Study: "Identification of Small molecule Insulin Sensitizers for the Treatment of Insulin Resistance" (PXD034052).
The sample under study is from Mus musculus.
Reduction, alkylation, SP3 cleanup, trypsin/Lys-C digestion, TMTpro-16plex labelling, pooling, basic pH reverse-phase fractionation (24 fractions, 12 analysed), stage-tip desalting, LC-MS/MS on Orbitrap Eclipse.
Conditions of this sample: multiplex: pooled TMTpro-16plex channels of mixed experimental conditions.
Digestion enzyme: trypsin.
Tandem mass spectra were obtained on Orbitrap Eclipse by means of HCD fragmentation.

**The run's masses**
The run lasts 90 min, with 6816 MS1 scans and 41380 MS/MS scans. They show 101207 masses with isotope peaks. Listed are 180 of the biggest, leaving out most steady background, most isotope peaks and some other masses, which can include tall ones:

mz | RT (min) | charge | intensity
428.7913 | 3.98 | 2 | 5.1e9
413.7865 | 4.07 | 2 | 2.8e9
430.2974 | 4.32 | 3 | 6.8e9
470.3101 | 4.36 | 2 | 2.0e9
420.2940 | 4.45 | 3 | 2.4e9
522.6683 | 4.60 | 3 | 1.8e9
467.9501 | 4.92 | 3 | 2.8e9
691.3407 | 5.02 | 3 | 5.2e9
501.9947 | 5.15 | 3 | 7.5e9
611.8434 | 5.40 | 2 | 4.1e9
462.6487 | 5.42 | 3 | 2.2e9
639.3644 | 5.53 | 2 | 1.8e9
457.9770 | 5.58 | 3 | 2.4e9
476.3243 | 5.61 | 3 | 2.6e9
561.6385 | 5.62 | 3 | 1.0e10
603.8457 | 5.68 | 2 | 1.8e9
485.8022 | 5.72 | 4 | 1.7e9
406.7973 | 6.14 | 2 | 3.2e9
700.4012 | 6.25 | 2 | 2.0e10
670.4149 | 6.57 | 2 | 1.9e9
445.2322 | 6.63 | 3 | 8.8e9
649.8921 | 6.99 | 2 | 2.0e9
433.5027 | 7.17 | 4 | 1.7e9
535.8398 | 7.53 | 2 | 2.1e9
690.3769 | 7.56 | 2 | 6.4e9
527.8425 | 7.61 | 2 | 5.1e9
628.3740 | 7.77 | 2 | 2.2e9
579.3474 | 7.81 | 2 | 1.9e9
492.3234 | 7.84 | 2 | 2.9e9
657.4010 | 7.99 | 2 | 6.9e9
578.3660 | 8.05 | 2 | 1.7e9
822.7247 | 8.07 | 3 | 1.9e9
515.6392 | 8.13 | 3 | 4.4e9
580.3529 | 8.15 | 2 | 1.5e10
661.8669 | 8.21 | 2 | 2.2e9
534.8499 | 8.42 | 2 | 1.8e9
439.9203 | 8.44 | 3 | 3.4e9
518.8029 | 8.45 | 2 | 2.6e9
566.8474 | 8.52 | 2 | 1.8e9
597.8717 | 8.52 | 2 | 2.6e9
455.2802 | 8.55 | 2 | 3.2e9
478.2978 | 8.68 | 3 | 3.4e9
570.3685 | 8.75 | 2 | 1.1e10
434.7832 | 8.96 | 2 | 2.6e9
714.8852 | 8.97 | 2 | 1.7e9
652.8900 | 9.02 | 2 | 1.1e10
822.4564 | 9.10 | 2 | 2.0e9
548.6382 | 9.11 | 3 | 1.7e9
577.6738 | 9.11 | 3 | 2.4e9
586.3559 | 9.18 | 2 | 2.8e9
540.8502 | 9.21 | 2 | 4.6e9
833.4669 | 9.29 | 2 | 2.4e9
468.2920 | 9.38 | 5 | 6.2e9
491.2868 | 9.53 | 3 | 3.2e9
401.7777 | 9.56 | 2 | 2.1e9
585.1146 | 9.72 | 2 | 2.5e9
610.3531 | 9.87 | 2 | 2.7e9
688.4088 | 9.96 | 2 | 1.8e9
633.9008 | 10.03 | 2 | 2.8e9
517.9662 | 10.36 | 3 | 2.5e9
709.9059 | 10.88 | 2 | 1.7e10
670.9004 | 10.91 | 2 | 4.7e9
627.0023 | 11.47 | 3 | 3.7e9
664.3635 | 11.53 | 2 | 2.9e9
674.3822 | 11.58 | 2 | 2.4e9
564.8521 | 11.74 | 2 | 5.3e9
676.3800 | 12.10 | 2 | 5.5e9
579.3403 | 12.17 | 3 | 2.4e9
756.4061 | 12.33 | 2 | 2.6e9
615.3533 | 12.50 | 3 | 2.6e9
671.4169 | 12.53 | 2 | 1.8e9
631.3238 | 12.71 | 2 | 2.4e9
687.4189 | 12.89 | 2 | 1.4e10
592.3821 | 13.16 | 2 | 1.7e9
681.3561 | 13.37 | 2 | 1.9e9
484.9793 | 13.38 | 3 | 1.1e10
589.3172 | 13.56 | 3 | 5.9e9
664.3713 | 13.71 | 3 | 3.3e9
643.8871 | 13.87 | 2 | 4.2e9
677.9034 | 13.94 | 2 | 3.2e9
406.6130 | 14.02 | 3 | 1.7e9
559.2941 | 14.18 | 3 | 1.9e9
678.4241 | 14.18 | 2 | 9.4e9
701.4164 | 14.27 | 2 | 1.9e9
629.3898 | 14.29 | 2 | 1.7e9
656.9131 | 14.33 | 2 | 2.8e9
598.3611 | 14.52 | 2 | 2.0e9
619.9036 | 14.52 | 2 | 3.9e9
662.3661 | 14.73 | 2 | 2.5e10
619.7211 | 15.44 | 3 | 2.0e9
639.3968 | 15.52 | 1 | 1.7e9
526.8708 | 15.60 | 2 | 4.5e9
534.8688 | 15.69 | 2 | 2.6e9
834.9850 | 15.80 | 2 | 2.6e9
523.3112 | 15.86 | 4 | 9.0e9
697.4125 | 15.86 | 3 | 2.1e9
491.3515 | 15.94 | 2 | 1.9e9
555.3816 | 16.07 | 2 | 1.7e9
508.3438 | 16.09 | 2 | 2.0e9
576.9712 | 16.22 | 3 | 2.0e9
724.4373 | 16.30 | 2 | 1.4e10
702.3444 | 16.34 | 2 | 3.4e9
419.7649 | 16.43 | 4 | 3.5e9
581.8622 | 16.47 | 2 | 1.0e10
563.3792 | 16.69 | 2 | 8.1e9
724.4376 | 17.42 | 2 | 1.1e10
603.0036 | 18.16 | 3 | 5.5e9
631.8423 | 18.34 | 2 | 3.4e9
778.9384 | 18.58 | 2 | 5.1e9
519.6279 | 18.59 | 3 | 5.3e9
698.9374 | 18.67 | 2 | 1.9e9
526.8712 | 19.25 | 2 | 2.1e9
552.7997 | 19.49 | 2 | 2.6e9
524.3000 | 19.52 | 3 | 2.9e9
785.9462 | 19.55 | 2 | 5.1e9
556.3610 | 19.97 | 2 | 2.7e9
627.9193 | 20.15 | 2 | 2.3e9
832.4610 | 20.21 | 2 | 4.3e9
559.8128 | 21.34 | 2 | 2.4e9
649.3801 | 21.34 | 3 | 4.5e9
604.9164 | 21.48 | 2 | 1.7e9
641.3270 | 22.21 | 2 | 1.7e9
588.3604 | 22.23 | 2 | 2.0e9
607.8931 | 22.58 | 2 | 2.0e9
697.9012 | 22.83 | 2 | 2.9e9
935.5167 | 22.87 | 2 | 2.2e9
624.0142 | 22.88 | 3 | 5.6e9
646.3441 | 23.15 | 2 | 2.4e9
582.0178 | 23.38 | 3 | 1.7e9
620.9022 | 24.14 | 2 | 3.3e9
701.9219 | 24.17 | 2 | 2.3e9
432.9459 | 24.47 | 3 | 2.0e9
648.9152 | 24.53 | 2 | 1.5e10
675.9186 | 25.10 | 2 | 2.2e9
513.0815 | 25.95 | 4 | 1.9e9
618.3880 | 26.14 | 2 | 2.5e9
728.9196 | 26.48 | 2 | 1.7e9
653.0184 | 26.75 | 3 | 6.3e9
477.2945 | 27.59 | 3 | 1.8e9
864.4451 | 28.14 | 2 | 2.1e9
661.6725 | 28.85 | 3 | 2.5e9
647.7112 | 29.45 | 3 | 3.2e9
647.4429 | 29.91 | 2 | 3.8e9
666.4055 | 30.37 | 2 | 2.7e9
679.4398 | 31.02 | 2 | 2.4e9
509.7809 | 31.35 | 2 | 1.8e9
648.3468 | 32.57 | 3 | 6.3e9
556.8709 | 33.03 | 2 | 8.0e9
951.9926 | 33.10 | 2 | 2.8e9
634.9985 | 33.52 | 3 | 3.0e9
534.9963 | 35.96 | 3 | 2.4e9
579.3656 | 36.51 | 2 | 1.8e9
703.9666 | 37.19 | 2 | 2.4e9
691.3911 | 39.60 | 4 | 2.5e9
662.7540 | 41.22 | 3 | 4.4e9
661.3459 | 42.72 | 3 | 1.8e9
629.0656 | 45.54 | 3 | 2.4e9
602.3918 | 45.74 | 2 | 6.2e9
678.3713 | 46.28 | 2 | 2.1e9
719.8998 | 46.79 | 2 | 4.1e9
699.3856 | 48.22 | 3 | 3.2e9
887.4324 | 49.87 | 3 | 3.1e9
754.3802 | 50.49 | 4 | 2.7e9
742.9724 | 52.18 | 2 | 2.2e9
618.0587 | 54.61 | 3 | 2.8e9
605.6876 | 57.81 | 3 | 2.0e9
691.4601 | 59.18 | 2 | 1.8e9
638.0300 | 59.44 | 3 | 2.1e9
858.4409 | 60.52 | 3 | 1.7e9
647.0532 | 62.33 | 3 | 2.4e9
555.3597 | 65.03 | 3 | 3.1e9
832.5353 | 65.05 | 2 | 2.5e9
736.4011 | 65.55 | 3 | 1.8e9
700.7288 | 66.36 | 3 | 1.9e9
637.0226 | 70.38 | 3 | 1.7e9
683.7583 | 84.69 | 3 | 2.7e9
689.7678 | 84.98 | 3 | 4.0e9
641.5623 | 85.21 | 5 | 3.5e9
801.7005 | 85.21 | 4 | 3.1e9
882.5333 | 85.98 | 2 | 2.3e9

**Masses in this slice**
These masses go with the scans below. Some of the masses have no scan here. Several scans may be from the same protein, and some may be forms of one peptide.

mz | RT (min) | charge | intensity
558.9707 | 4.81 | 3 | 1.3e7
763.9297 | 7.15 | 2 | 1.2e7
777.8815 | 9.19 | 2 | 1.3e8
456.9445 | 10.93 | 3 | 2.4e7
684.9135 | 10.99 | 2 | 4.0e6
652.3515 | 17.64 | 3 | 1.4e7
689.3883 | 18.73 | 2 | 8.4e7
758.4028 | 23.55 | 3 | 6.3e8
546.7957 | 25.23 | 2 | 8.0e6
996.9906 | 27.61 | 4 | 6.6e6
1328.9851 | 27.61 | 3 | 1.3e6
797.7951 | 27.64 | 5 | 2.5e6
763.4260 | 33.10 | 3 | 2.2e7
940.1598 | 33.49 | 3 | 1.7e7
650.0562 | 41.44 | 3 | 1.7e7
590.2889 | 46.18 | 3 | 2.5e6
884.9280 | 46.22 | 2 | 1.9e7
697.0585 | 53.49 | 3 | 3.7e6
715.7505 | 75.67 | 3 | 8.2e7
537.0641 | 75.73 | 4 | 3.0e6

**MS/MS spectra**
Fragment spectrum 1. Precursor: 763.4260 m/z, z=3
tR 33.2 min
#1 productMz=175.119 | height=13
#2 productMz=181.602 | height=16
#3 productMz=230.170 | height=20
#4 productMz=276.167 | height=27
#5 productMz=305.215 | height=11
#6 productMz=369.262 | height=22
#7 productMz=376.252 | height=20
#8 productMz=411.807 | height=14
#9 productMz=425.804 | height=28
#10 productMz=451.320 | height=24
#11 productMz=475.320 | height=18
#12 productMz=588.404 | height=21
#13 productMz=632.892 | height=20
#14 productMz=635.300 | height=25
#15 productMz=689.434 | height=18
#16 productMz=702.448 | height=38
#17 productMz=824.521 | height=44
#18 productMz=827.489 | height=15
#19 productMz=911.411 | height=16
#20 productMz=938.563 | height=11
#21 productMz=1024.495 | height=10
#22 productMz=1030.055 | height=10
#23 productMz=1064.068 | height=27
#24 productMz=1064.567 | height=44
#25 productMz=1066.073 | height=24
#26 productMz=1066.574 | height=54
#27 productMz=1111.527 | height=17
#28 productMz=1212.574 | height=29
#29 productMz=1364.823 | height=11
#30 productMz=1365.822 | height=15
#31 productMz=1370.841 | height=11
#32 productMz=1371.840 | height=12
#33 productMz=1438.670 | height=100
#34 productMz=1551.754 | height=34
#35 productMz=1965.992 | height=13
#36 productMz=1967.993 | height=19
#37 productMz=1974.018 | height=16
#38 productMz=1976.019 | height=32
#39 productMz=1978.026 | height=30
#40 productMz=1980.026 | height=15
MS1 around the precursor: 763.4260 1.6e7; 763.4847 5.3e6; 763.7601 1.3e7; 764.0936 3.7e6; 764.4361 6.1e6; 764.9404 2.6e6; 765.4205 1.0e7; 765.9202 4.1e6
Sequences that fit:
#1 (+304.21)-K(+304.21)LPETSLFETEETR (confidence 0.99)
Source protein: Lysine--tRNA ligase (Kars1, Q99MN1)
Annotated peaks:
1438.67  y(12)
1551.75  y(13)
1212.57  y(10)
425.80  b(2)(2+)
276.17  y(2)
635.30  y(5)
369.26  b(1)(2+)
632.89  b(6)(2+)
689.43  b(7)(2+)
1111.53  y(9)
911.41  y(7)
827.49  b(9)(2+)
175.12  y(1)
305.22  tag ion
1024.50  y(8)

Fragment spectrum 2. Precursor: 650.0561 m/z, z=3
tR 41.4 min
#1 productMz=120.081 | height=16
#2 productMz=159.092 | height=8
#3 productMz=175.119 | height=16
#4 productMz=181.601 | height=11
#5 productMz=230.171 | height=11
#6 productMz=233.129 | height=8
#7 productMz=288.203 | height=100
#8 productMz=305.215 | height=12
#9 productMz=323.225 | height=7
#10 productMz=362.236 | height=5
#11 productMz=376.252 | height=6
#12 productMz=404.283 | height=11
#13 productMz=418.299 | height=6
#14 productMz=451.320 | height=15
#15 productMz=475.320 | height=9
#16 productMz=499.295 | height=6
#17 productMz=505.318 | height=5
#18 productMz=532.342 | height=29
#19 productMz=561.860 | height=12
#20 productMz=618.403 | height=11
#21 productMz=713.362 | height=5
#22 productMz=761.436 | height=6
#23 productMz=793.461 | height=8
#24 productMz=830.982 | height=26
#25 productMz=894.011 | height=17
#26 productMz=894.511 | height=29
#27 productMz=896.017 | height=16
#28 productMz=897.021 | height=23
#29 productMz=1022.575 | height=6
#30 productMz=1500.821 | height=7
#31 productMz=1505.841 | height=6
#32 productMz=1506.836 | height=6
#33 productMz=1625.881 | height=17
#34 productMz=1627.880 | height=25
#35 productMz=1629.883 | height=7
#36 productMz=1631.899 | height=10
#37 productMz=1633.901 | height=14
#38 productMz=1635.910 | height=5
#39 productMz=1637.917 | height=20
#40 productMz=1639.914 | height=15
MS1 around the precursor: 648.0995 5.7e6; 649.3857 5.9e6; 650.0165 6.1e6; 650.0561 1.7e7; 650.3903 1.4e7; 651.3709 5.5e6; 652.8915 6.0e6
Sequences that fit:
#1 (+304.21)-ASGGK(+304.21)LIFYDLR (confidence 0.99)
Source protein: Lysine--tRNA ligase (Kars1, Q99MN1)
Annotated peaks:
288.20  y(2)
830.98  b(10)(2+)
120.08  immonium F
175.12  y(1)
305.22  tag ion
561.86  b(6)(2+)
618.40  b(7)(2+)
376.25  b(1)
713.36  y(5)
505.32  b(5)(2+)

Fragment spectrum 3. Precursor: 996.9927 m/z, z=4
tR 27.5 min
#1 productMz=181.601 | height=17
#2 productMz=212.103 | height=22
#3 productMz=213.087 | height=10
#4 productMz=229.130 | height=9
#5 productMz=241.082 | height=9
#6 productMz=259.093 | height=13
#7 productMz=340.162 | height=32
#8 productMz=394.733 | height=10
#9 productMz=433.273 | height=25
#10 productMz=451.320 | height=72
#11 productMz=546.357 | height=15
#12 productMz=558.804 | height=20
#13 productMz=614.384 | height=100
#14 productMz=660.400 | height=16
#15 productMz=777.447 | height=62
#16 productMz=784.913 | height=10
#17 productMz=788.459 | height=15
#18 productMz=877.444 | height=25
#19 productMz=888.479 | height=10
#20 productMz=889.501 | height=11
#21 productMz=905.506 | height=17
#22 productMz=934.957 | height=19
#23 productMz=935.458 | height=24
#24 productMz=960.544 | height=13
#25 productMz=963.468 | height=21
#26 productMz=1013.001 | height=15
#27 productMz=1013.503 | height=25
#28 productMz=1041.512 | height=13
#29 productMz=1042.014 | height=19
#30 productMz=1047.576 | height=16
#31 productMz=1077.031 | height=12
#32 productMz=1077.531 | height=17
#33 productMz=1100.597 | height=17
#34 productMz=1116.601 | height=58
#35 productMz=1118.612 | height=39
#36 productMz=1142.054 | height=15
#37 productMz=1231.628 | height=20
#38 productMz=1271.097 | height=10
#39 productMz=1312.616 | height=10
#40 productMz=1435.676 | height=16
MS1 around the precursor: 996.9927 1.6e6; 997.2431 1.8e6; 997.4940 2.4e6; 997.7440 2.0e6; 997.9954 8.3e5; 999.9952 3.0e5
Sequences that fit:
#1 (+304.21)-QLNQTASAPNHTADN(+0.98)GVGAEEETLDPNQYYK(+304.21) (confidence 0.85)
#2 (+304.21)-QLNQTASAPN(+0.98)HTADNGVGAEEETLDPNQYYK(+304.21) (confidence 0.05)
Source protein: Lysine--tRNA ligase (Kars1, Q99MN1)
Annotated peaks (top candidate):
614.38  y(2)
451.32  y(1)
777.45  y(3)
1116.60  y(6)
1118.61  b(8)
340.16  int. PNQ
433.27  b(1)
1013.50  b(17)(2+) 13C
877.44  b(14)(2+)
935.46  b(15)(2+) 13C
212.10  int. PN
963.47  b(16)(2+)
1231.63  y(7)
558.80  y(6)(2+)
934.96  b(15)(2+)
1042.01  b(18)(2+) 13C
1100.60  b(8)-H2O
1077.53  b(19)(2+) 13C
905.51  y(4)
660.40  b(3)
1047.58  b(7)
546.36  b(2)
788.46  b(4)
1013.00  b(17)(2+)
259.09  int. EE
1041.51  b(18)(2+)
960.54  b(6)
1077.03  b(19)(2+)
889.50  b(5)
888.48  y(4)-NH3
213.09  int. DP
1312.62  b(23)-NH3(2+)
241.08  int. EE-H2O

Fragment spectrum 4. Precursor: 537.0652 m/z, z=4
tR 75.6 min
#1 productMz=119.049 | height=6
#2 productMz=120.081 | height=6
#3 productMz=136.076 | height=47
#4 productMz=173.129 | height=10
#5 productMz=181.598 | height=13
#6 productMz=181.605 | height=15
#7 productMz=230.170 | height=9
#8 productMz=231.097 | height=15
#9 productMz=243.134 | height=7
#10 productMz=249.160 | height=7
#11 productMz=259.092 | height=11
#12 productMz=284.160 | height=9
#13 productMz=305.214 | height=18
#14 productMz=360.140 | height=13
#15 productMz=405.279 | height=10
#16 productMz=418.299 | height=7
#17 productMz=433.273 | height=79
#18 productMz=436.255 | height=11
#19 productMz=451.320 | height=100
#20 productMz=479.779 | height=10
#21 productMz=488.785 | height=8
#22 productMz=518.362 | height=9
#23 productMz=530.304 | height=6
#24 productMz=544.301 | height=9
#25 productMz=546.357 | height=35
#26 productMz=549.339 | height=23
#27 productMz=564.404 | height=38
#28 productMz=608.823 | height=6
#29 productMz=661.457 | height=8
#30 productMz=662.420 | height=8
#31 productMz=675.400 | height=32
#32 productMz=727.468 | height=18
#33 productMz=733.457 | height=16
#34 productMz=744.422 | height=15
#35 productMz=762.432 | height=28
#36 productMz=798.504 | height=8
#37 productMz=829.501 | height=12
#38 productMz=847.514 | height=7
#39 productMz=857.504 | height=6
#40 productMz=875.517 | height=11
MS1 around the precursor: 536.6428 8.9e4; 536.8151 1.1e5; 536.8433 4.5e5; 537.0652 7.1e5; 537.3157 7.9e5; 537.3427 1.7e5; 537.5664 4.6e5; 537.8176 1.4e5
Sequences that fit:
#1 (+304.21)-QIESLTEELAYLK(+304.21) (confidence 0.99)
Source protein: Keratin, type I cytoskeletal 10 (KRT10, P13645, Homo sapiens) (or a close relative), a common contaminant
Annotated peaks:
451.32  y(1)
433.27  b(1)
136.08  immonium Y
564.40  y(2)
546.36  b(2)
675.40  b(3)
762.43  b(4)
305.21  tag ion
727.47  y(3)
744.42  b(4)-H2O
231.10  int. TE
360.14  int. TEE
259.09  int. EE
875.52  b(5)
405.28  a(1)
518.36  a(2)
798.50  y(4)
243.13  int. IE
857.50  b(5)-H2O

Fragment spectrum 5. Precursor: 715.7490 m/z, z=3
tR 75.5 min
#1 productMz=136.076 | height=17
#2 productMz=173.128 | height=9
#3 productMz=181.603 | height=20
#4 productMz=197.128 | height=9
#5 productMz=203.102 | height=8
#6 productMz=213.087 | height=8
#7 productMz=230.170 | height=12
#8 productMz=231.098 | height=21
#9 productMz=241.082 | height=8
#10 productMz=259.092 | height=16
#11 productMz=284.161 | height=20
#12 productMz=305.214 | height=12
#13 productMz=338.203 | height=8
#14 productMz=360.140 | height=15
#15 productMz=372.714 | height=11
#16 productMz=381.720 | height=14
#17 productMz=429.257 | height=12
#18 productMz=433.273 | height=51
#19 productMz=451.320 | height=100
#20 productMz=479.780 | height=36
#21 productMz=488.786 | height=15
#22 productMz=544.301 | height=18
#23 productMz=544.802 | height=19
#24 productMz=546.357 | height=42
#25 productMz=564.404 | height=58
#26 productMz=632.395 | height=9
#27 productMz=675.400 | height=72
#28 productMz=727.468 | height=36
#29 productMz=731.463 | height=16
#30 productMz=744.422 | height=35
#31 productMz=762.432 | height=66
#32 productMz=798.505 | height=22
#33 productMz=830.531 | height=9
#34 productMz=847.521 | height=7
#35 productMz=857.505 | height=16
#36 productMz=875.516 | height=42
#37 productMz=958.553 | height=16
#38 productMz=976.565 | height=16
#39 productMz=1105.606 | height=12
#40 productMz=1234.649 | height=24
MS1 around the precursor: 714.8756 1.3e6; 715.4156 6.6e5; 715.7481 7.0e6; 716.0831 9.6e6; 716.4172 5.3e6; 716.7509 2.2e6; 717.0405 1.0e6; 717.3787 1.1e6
Same neutral mass as scan 4, at another charge and at about the same time. Shared peaks include that scan's b(2), b(3), b(4), b(5), y(1), y(2), y(3) and y(4).
Sequences that fit:
#1 (+304.21)-QIESLTEELAYLK(+304.21) (confidence 0.99)
Source protein: Keratin, type I cytoskeletal 10 (KRT10, P13645, Homo sapiens) (or a close relative), a common contaminant
Annotated peaks:
451.32  y(1)
675.40  b(3)
762.43  b(4)
564.40  y(2)
433.27  b(1)
875.52  b(5)
546.36  b(2)
727.47  y(3)
744.42  b(4)-H2O
1234.65  b(8)
798.51  y(4)
231.10  int. TE
136.08  immonium Y
259.09  int. EE
958.55  b(6)-H2O
857.51  b(5)-H2O
976.57  b(6)
360.14  int. TEE
1105.61  b(7)
305.21  tag ion
241.08  int. EE-H2O
213.09  int. TE-H2O
203.10  int. TE-CO
847.52  a(5)

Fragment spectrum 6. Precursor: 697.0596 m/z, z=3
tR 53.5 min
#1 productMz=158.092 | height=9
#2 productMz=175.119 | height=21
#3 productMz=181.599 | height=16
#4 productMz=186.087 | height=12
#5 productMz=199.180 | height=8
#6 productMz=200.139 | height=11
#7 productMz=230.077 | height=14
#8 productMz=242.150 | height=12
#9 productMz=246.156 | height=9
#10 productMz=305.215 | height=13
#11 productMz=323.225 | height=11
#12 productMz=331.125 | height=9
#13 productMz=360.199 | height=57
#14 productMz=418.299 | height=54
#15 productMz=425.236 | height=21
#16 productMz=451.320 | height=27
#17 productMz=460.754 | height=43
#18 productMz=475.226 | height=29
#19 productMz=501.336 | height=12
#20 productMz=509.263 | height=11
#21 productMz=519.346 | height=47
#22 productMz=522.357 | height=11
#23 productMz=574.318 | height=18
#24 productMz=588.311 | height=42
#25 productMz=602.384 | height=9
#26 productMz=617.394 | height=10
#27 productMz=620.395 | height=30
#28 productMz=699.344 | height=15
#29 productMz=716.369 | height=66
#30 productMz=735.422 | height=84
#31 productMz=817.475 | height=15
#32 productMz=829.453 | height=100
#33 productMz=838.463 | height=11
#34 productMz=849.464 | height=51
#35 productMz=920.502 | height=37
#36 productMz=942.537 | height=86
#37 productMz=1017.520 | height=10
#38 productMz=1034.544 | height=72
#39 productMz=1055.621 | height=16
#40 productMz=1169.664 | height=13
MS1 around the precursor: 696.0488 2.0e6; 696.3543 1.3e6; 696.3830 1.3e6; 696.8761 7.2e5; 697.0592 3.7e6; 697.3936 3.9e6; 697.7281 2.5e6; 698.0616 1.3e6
Sequences that fit:
#1 (+304.21)-LTTDNANILLQIDNAR (confidence 0.99)
Source protein: Keratin, type I cytoskeletal 10 (KRT10, P13645, Homo sapiens) (or a close relative), a common contaminant
Annotated peaks:
829.45  y(7)
942.54  y(8)
735.42  b(4)
1034.54  b(7)
716.37  y(6)
360.20  y(3)
418.30  b(1)
849.46  b(5)
519.35  b(2)
588.31  y(5)
920.50  b(6)
620.40  b(3)
475.23  y(4)
175.12  y(1)
1055.62  y(9)
699.34  y(6)-NH3
230.08  int. DN
305.22  tag ion
1169.66  y(10)
242.15  int. LQ
501.34  b(2)-H2O
186.09  int. NA
1017.52  b(7)-NH3
602.38  b(3)-H2O
246.16  y(2)
158.09  y(1)-NH3
331.13  int. TDN

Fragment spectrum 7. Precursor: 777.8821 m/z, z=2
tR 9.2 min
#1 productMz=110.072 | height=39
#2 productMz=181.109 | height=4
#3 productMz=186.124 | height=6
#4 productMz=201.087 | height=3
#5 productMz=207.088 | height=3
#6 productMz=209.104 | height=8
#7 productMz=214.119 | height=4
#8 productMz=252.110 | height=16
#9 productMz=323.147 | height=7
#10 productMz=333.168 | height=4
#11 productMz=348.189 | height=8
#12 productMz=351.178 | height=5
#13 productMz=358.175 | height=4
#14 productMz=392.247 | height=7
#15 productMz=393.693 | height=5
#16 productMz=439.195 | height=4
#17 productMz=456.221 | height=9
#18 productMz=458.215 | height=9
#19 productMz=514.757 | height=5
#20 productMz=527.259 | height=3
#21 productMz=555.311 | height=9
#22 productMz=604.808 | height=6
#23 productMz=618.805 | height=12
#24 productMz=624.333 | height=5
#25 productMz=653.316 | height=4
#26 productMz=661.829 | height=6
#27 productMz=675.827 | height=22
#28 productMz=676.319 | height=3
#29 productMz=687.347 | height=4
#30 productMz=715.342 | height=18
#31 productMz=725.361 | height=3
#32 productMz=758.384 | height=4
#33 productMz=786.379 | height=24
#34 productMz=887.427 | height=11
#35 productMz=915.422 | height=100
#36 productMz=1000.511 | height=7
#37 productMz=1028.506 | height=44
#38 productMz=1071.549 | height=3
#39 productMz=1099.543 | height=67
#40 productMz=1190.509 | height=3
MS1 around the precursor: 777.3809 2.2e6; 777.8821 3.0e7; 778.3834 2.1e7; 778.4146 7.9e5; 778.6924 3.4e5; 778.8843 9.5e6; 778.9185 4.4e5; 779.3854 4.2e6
Sequences that fit:
#1 (+304.21)-SYC(+57.02)AEIAHNVS (confidence 0.99)
Source protein: Large ribosomal subunit protein eL32 (Rpl32, P62911)
Annotated peaks:
915.42  b(5)
1099.54  b(7)
1028.51  b(6)
110.07  immonium H
786.38  b(4)
675.83  b(9)(2+)
715.34  b(3)
252.11  int. HN
618.81  b(8)(2+)
887.43  a(5)
456.22  y(4)
555.31  b(2)
209.10  int. AH
1000.51  a(6)
323.15  int. AHN
392.25  b(1)
186.12  int. NV-CO
351.18  int. HNV
181.11  int. AH-CO
439.20  y(4)-NH3
214.12  int. NV
758.38  a(4)
687.35  a(3)
201.09  int. AE
1071.55  a(7)
725.36  b(10)(2+)
527.26  y(5)

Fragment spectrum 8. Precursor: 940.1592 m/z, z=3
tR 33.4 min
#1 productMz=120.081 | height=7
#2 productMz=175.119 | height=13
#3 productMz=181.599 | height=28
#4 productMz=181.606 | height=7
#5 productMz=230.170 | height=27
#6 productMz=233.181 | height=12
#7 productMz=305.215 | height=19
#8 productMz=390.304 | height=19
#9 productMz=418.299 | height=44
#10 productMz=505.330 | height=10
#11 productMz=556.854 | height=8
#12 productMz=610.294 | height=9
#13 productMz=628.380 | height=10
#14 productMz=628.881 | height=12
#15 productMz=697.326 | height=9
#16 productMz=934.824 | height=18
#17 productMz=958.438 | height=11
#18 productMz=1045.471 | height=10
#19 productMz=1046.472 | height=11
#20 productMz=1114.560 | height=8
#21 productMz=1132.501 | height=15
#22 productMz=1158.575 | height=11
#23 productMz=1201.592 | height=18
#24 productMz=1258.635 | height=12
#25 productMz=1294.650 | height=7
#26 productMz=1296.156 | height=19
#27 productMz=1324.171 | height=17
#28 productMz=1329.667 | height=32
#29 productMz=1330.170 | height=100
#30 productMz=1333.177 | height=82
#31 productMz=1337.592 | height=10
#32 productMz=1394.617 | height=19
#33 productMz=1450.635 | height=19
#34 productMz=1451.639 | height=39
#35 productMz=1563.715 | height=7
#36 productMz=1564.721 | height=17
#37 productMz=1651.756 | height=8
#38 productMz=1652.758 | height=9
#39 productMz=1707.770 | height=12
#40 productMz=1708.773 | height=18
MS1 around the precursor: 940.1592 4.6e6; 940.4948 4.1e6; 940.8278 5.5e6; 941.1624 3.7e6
Sequences that fit:
#1 (+304.21)-ISSSK(+304.21)GSLGGGFSSGGFSGGSFSR (confidence 0.90)
Source protein: Keratin, type I cytoskeletal 10 (KRT10, P13645, Homo sapiens) (or a close relative), a common contaminant
Annotated peaks:
418.30  b(1)
390.30  a(1)
305.22  tag ion
1450.64  y(16)
1708.77  y(19) 13C
1132.50  y(12)
175.12  y(1)
1707.77  y(19)
628.88  b(7)(2+) 13C
1046.47  y(11) 13C
958.44  y(10)
505.33  b(2)
628.38  b(7)(2+)
1045.47  y(11)
697.33  y(7)
610.29  y(6)
120.08  immonium F
1563.72  y(17)

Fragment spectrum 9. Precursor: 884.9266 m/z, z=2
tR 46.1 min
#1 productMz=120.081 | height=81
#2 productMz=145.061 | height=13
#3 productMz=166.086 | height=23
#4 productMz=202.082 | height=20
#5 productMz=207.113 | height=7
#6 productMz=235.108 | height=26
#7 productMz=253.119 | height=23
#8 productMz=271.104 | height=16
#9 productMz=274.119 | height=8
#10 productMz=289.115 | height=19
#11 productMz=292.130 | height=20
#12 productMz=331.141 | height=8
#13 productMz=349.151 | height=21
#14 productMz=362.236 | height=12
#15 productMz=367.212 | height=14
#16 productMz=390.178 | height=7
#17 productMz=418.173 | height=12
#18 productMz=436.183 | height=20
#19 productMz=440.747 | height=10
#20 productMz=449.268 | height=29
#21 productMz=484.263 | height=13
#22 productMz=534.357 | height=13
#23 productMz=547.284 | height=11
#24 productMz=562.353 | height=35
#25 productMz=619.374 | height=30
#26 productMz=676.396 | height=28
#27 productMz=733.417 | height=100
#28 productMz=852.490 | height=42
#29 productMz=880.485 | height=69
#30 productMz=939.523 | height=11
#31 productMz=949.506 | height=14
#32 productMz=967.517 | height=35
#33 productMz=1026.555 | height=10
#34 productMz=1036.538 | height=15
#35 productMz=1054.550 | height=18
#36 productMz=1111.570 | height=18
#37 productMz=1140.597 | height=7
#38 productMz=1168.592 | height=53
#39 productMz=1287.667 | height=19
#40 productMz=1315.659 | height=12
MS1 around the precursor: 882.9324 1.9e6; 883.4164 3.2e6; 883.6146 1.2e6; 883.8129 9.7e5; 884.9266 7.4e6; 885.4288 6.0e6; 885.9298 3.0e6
Sequences that fit:
#1 (+304.21)-GSLGGGFSSGGFSGGSF (confidence 0.99)
Source protein: Keratin, type I cytoskeletal 10 (KRT10, P13645, Homo sapiens) (or a close relative), a common contaminant
Annotated peaks:
733.42  b(6)
120.08  immonium F
880.49  b(7)
1168.59  b(11)
852.49  a(7)
562.35  b(3)
967.52  b(8)
619.37  b(4)
449.27  b(2)
676.40  b(5)
235.11  y(2)-H2O
166.09  y(1)
253.12  y(2)
349.15  y(4)-H2O
292.13  y(3)-H2O
436.18  y(5)-H2O
202.08  int. SGG
1287.67  a(12)
289.12  int. SSGG
1111.57  b(10)
1054.55  b(9)
1036.54  b(9)-H2O
949.51  b(8)-H2O
534.36  a(3)
145.06  int. SG
1315.66  b(12)
362.24  b(1)
939.52  a(8)
1026.56  a(9)
1140.60  a(11)

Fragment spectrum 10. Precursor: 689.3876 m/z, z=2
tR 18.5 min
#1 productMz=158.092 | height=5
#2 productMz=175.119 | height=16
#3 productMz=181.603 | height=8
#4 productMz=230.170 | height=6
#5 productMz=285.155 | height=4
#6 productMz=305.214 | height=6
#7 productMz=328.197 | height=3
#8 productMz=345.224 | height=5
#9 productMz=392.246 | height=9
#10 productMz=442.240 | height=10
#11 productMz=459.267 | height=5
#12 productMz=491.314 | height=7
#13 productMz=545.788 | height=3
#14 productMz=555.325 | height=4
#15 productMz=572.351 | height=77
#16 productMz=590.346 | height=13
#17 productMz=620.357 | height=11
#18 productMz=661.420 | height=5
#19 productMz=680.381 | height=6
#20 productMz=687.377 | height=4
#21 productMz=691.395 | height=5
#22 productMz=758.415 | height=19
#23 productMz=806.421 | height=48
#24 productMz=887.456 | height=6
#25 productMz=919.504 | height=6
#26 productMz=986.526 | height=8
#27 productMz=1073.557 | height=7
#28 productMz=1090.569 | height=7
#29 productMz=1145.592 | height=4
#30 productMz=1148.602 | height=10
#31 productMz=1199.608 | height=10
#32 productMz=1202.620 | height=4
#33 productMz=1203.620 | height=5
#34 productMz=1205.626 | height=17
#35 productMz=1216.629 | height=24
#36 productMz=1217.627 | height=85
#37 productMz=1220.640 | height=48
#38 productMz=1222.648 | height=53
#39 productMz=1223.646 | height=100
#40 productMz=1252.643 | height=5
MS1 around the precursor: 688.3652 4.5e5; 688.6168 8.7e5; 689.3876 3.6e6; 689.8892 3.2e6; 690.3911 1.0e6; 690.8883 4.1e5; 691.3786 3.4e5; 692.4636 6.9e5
Sequences that fit:
#1 (+304.21)-SVEADINGLR (confidence 0.99)
Source protein: Keratin, type I cytoskeletal 10 (KRT10, P13645, Homo sapiens) (or a close relative), a common contaminant
Annotated peaks:
572.35  y(5)
806.42  b(5)
758.42  y(7)
175.12  y(1)
620.36  b(3)
442.24  y(4)-NH3
392.25  b(1)
986.53  y(9)
1090.57  b(8)
491.31  b(2)
887.46  y(8)
680.38  parent-H2O(2+)
919.50  b(6)
305.21  tag ion
691.40  b(4)
459.27  y(4)
158.09  y(1)-NH3
345.22  y(3)
687.38  y(6)
285.16  int. ING
555.33  y(5)-NH3
328.20  y(3)-NH3

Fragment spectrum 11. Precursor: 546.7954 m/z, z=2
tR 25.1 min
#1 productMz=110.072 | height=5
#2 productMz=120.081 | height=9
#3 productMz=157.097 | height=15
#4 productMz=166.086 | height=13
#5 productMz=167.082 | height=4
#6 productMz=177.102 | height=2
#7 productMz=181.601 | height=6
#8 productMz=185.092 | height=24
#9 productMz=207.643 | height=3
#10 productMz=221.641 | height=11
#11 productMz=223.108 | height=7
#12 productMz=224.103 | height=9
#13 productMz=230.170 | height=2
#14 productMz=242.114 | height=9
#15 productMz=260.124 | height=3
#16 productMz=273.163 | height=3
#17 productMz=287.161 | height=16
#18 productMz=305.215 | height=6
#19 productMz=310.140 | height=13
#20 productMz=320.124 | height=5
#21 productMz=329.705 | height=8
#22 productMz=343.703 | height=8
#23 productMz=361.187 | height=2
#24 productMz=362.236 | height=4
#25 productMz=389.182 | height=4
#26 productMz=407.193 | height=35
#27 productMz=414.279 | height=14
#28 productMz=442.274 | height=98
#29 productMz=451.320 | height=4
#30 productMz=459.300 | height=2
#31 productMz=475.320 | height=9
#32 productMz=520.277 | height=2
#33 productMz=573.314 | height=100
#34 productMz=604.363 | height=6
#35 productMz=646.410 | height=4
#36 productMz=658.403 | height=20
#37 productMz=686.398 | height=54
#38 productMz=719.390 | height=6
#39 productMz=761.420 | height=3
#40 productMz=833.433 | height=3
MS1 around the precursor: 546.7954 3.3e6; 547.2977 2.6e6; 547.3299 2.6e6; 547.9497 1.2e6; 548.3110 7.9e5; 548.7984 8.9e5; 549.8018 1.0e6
Sequences that fit:
#1 (+304.21)-HMLPSGF (confidence 0.99)
Source protein: Large ribosomal subunit protein eL32 (Rpl32, P62911)
Annotated peaks:
573.31  b(2)
442.27  b(1)
686.40  b(3)
407.19  y(4)
185.09  int. PS
658.40  a(3)
157.10  int. PS-CO
414.28  a(1)
310.14  y(3)
166.09  y(1)
224.10  int. PSG-H2O
120.08  immonium F
242.11  int. PSG
223.11  y(2)
305.22  tag ion
110.07  immonium H
167.08  int. PS-H2O
389.18  y(4)-H2O
520.28  y(5)

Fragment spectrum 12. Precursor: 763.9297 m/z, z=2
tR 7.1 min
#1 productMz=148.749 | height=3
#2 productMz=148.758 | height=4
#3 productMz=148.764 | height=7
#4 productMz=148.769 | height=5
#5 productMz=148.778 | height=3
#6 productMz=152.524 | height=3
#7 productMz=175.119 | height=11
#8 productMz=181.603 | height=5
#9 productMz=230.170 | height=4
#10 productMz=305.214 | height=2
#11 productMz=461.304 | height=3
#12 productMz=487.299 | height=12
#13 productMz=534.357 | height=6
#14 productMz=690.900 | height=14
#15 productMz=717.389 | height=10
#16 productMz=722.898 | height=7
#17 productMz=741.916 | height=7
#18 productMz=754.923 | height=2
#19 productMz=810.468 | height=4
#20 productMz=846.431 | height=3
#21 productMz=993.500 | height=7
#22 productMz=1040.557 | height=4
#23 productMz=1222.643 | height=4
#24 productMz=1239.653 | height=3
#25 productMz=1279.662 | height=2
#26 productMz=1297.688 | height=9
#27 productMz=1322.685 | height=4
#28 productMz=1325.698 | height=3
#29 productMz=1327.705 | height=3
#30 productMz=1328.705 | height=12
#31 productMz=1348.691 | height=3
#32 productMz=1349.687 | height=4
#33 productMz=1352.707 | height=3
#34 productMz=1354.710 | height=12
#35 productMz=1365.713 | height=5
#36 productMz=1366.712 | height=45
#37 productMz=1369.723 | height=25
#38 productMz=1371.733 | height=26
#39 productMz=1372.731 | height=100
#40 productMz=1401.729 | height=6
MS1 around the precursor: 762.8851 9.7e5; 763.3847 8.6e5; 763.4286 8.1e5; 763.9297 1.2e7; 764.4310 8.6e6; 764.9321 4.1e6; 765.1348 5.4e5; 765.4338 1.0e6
Sequences that fit:
#1 TK(+304.21)FETEQALR (confidence 0.99)
Source protein: Keratin, type I cytoskeletal 17 (Krt17, Q9QWL7) (or a close relative), a common contaminant
Annotated peaks:
487.30  y(4)
175.12  y(1)
717.39  y(6)
993.50  y(8)
534.36  b(2)
810.47  b(4)
1040.56  b(6)
846.43  y(7)
1239.65  b(8)
305.21  tag ion
754.92  parent-H2O(2+)

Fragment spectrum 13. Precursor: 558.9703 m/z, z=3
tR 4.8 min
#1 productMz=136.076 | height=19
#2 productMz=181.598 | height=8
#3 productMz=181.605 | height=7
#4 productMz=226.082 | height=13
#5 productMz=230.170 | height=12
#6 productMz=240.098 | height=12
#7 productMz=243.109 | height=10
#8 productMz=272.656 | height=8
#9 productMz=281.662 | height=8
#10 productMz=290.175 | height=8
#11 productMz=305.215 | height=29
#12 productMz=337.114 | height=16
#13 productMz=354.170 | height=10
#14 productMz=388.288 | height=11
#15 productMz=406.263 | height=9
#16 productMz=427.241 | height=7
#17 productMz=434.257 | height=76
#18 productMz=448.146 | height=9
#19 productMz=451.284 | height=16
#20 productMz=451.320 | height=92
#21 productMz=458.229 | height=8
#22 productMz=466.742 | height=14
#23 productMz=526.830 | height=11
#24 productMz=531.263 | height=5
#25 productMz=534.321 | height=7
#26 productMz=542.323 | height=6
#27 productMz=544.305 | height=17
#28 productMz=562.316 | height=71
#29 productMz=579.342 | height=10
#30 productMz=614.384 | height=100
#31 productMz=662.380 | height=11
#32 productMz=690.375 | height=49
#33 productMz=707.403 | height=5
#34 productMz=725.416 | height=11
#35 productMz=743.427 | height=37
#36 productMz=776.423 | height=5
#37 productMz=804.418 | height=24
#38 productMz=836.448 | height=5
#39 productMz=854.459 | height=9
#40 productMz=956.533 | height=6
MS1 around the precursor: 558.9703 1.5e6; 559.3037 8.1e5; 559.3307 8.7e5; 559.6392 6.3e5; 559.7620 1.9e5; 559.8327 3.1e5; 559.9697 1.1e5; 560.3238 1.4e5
Sequences that fit:
#1 (+304.21)-EQQNQEYK(+304.21) (confidence 0.99)
Source protein: Keratin, type I cytoskeletal 17 (Krt17, Q9QWL7) (or a close relative), a common contaminant
Annotated peaks:
614.38  y(2)
451.32  y(1)
434.26  b(1)
562.32  b(2)
690.38  b(3)
743.43  y(3)
305.22  tag ion
804.42  b(4)
136.08  immonium Y
544.31  b(2)-H2O
725.42  y(3)-H2O
662.38  a(3)
243.11  int. QN
854.46  y(4)-NH3
406.26  a(1)
534.32  a(2)
427.24  y(4)-H2O(2+)
776.42  a(4)

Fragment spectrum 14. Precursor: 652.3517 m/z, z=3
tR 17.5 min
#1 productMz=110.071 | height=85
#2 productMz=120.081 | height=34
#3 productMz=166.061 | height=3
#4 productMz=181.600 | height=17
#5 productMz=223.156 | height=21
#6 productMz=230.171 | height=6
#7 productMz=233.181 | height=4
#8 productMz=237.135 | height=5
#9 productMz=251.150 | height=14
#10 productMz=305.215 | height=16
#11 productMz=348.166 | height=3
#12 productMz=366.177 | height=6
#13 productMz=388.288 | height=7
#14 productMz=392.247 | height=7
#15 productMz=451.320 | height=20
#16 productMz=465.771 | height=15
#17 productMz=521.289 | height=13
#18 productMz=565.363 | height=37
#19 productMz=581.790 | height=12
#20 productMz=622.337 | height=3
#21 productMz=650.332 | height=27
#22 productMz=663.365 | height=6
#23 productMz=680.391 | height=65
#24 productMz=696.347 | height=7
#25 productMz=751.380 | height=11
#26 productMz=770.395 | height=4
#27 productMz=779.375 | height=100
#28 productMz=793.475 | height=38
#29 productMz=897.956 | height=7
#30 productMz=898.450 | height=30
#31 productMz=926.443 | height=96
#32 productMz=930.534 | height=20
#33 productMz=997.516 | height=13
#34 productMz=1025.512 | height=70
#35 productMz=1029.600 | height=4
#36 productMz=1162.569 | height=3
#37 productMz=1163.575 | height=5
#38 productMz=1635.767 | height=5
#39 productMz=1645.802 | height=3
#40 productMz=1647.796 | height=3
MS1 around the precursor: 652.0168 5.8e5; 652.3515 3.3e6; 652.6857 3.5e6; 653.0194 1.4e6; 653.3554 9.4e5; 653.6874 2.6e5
Sequences that fit:
#1 (+304.21)-SEEEFVHIN(+0.98)NK(+304.21) (confidence 0.99)
Source protein: Lysine--tRNA ligase (Kars1, Q99MN1)
Annotated peaks:
779.38  b(4)
926.44  b(5)
110.07  immonium H
1025.51  b(6)
680.39  y(3)
793.48  y(4)
565.36  y(2)
120.08  immonium F
898.45  a(5)
650.33  b(3)
223.16  int. HI-CO
930.53  y(5)
451.32  y(1)
305.22  tag ion
465.77  y(5)(2+)
251.15  int. HI
997.52  a(6)
521.29  b(2)
581.79  b(7)(2+)
751.38  a(4)
392.25  b(1)
366.18  int. HIN(+0.98)
663.37  y(3)-NH3
237.14  int. VH
1029.60  y(6)
1162.57  b(7)
622.34  a(3)

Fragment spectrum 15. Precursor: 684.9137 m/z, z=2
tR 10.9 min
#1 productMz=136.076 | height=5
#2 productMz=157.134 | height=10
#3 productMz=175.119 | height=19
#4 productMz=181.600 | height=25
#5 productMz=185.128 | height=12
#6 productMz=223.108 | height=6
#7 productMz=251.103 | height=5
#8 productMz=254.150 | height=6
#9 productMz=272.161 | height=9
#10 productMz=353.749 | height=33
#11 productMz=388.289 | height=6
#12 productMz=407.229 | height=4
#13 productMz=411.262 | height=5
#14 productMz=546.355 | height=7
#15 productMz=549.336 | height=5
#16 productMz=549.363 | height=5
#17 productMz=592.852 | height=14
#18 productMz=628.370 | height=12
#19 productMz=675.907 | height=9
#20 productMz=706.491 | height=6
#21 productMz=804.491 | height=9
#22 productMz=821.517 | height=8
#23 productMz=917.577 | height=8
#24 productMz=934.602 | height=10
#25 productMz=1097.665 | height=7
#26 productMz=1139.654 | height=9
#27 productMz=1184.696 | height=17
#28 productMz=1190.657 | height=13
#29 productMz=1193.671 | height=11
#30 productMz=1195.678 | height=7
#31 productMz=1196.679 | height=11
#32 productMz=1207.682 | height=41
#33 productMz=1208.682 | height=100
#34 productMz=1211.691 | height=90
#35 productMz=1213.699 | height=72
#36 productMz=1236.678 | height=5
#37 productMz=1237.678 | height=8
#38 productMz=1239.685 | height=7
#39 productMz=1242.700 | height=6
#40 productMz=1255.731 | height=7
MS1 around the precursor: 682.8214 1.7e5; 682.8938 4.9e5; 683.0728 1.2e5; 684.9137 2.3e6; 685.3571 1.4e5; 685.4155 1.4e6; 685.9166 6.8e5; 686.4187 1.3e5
Sequences that fit:
#1 LASYLDK(+304.21)VR (confidence 0.99)
Source protein: Keratin, type I cytoskeletal 10 (KRT10, P13645, Homo sapiens) (or a close relative), a common contaminant
Annotated peaks:
175.12  y(1)
1184.70  y(7)
592.85  y(7)(2+)
185.13  b(2)
628.37  y(8)(2+)
934.60  y(5)
157.13  a(2)
272.16  b(3)
804.49  y(4)-NH3
675.91  parent-H2O(2+)
821.52  y(4)
917.58  y(5)-NH3
1097.67  y(6)
1255.73  y(8)
706.49  y(3)
254.15  b(3)-H2O
136.08  immonium Y
549.34  y(6)(2+)
411.26  y(4)(2+)

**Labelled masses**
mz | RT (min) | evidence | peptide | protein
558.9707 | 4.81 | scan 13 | (+304.21)-EQQNQEYK(+304.21) | Krt17 (or a close relative), a contaminant
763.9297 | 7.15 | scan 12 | TK(+304.21)FETEQALR | Krt17 (or a close relative), a contaminant
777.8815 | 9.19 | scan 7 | (+304.21)-SYC(+57.02)AEIAHNVS | Rpl32
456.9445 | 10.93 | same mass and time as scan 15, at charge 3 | LASYLDK(+304.21)VR | KRT10 of Homo sapiens (or a close relative), a contaminant
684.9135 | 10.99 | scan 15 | LASYLDK(+304.21)VR | KRT10 of Homo sapiens (or a close relative), a contaminant
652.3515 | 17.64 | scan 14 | (+304.21)-SEEEFVHIN(+0.98)NK(+304.21) | Kars1
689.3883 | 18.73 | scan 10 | (+304.21)-SVEADINGLR | KRT10 of Homo sapiens (or a close relative), a contaminant
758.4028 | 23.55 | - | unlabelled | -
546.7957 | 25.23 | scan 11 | (+304.21)-HMLPSGF | Rpl32
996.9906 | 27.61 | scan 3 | (+304.21)-QLNQTASAPNHTADN(+0.98)GVGAEEETLDPNQYYK(+304.21) (site uncertain) | Kars1
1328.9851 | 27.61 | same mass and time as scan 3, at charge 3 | (+304.21)-QLNQTASAPNHTADN(+0.98)GVGAEEETLDPNQYYK(+304.21) (site uncertain) | Kars1
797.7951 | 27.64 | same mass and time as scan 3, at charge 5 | (+304.21)-QLNQTASAPNHTADN(+0.98)GVGAEEETLDPNQYYK(+304.21) (site uncertain) | Kars1
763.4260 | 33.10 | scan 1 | (+304.21)-K(+304.21)LPETSLFETEETR | Kars1
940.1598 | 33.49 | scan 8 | (+304.21)-ISSSK(+304.21)GSLGGGFSSGGFSGGSFSR | KRT10 of Homo sapiens (or a close relative), a contaminant
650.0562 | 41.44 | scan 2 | (+304.21)-ASGGK(+304.21)LIFYDLR | Kars1
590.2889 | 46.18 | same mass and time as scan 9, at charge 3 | (+304.21)-GSLGGGFSSGGFSGGSF | KRT10 of Homo sapiens (or a close relative), a contaminant
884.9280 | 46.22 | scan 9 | (+304.21)-GSLGGGFSSGGFSGGSF | KRT10 of Homo sapiens (or a close relative), a contaminant
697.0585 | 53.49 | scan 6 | (+304.21)-LTTDNANILLQIDNAR | KRT10 of Homo sapiens (or a close relative), a contaminant
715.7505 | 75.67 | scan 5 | (+304.21)-QIESLTEELAYLK(+304.21) | KRT10 of Homo sapiens (or a close relative), a contaminant
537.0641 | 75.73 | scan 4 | (+304.21)-QIESLTEELAYLK(+304.21) | KRT10 of Homo sapiens (or a close relative), a contaminant

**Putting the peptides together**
- Scans 1, 2, 3 and 14: 4 peptides of Lysine--tRNA ligase (Kars1, Q99MN1). These scans cover residues 46-76, 135-146, 163-173 and 405-418 of its 595 residues.
- Scans 4, 5, 6, 8, 9, 10 and 15: 6 peptides of Keratin, type I cytoskeletal 10 (KRT10, P13645, Homo sapiens), a common contaminant. These scans cover residues 36-59, 157-165, 213-228, 247-256 and 272-284 of its 584 residues. 2 of the peptides could also come from a close relative.
- Scans 7 and 11: 2 peptides of Large ribosomal subunit protein eL32 (Rpl32, P62911). These scans cover residues 68-74 and 94-104 of its 135 residues.
- Scans 12 and 13: 2 peptides of Keratin, type I cytoskeletal 17 (Krt17, Q9QWL7), a common contaminant. These scans cover residues 171-180 and 361-368 of its 433 residues. 1 of the peptides could also come from a close relative.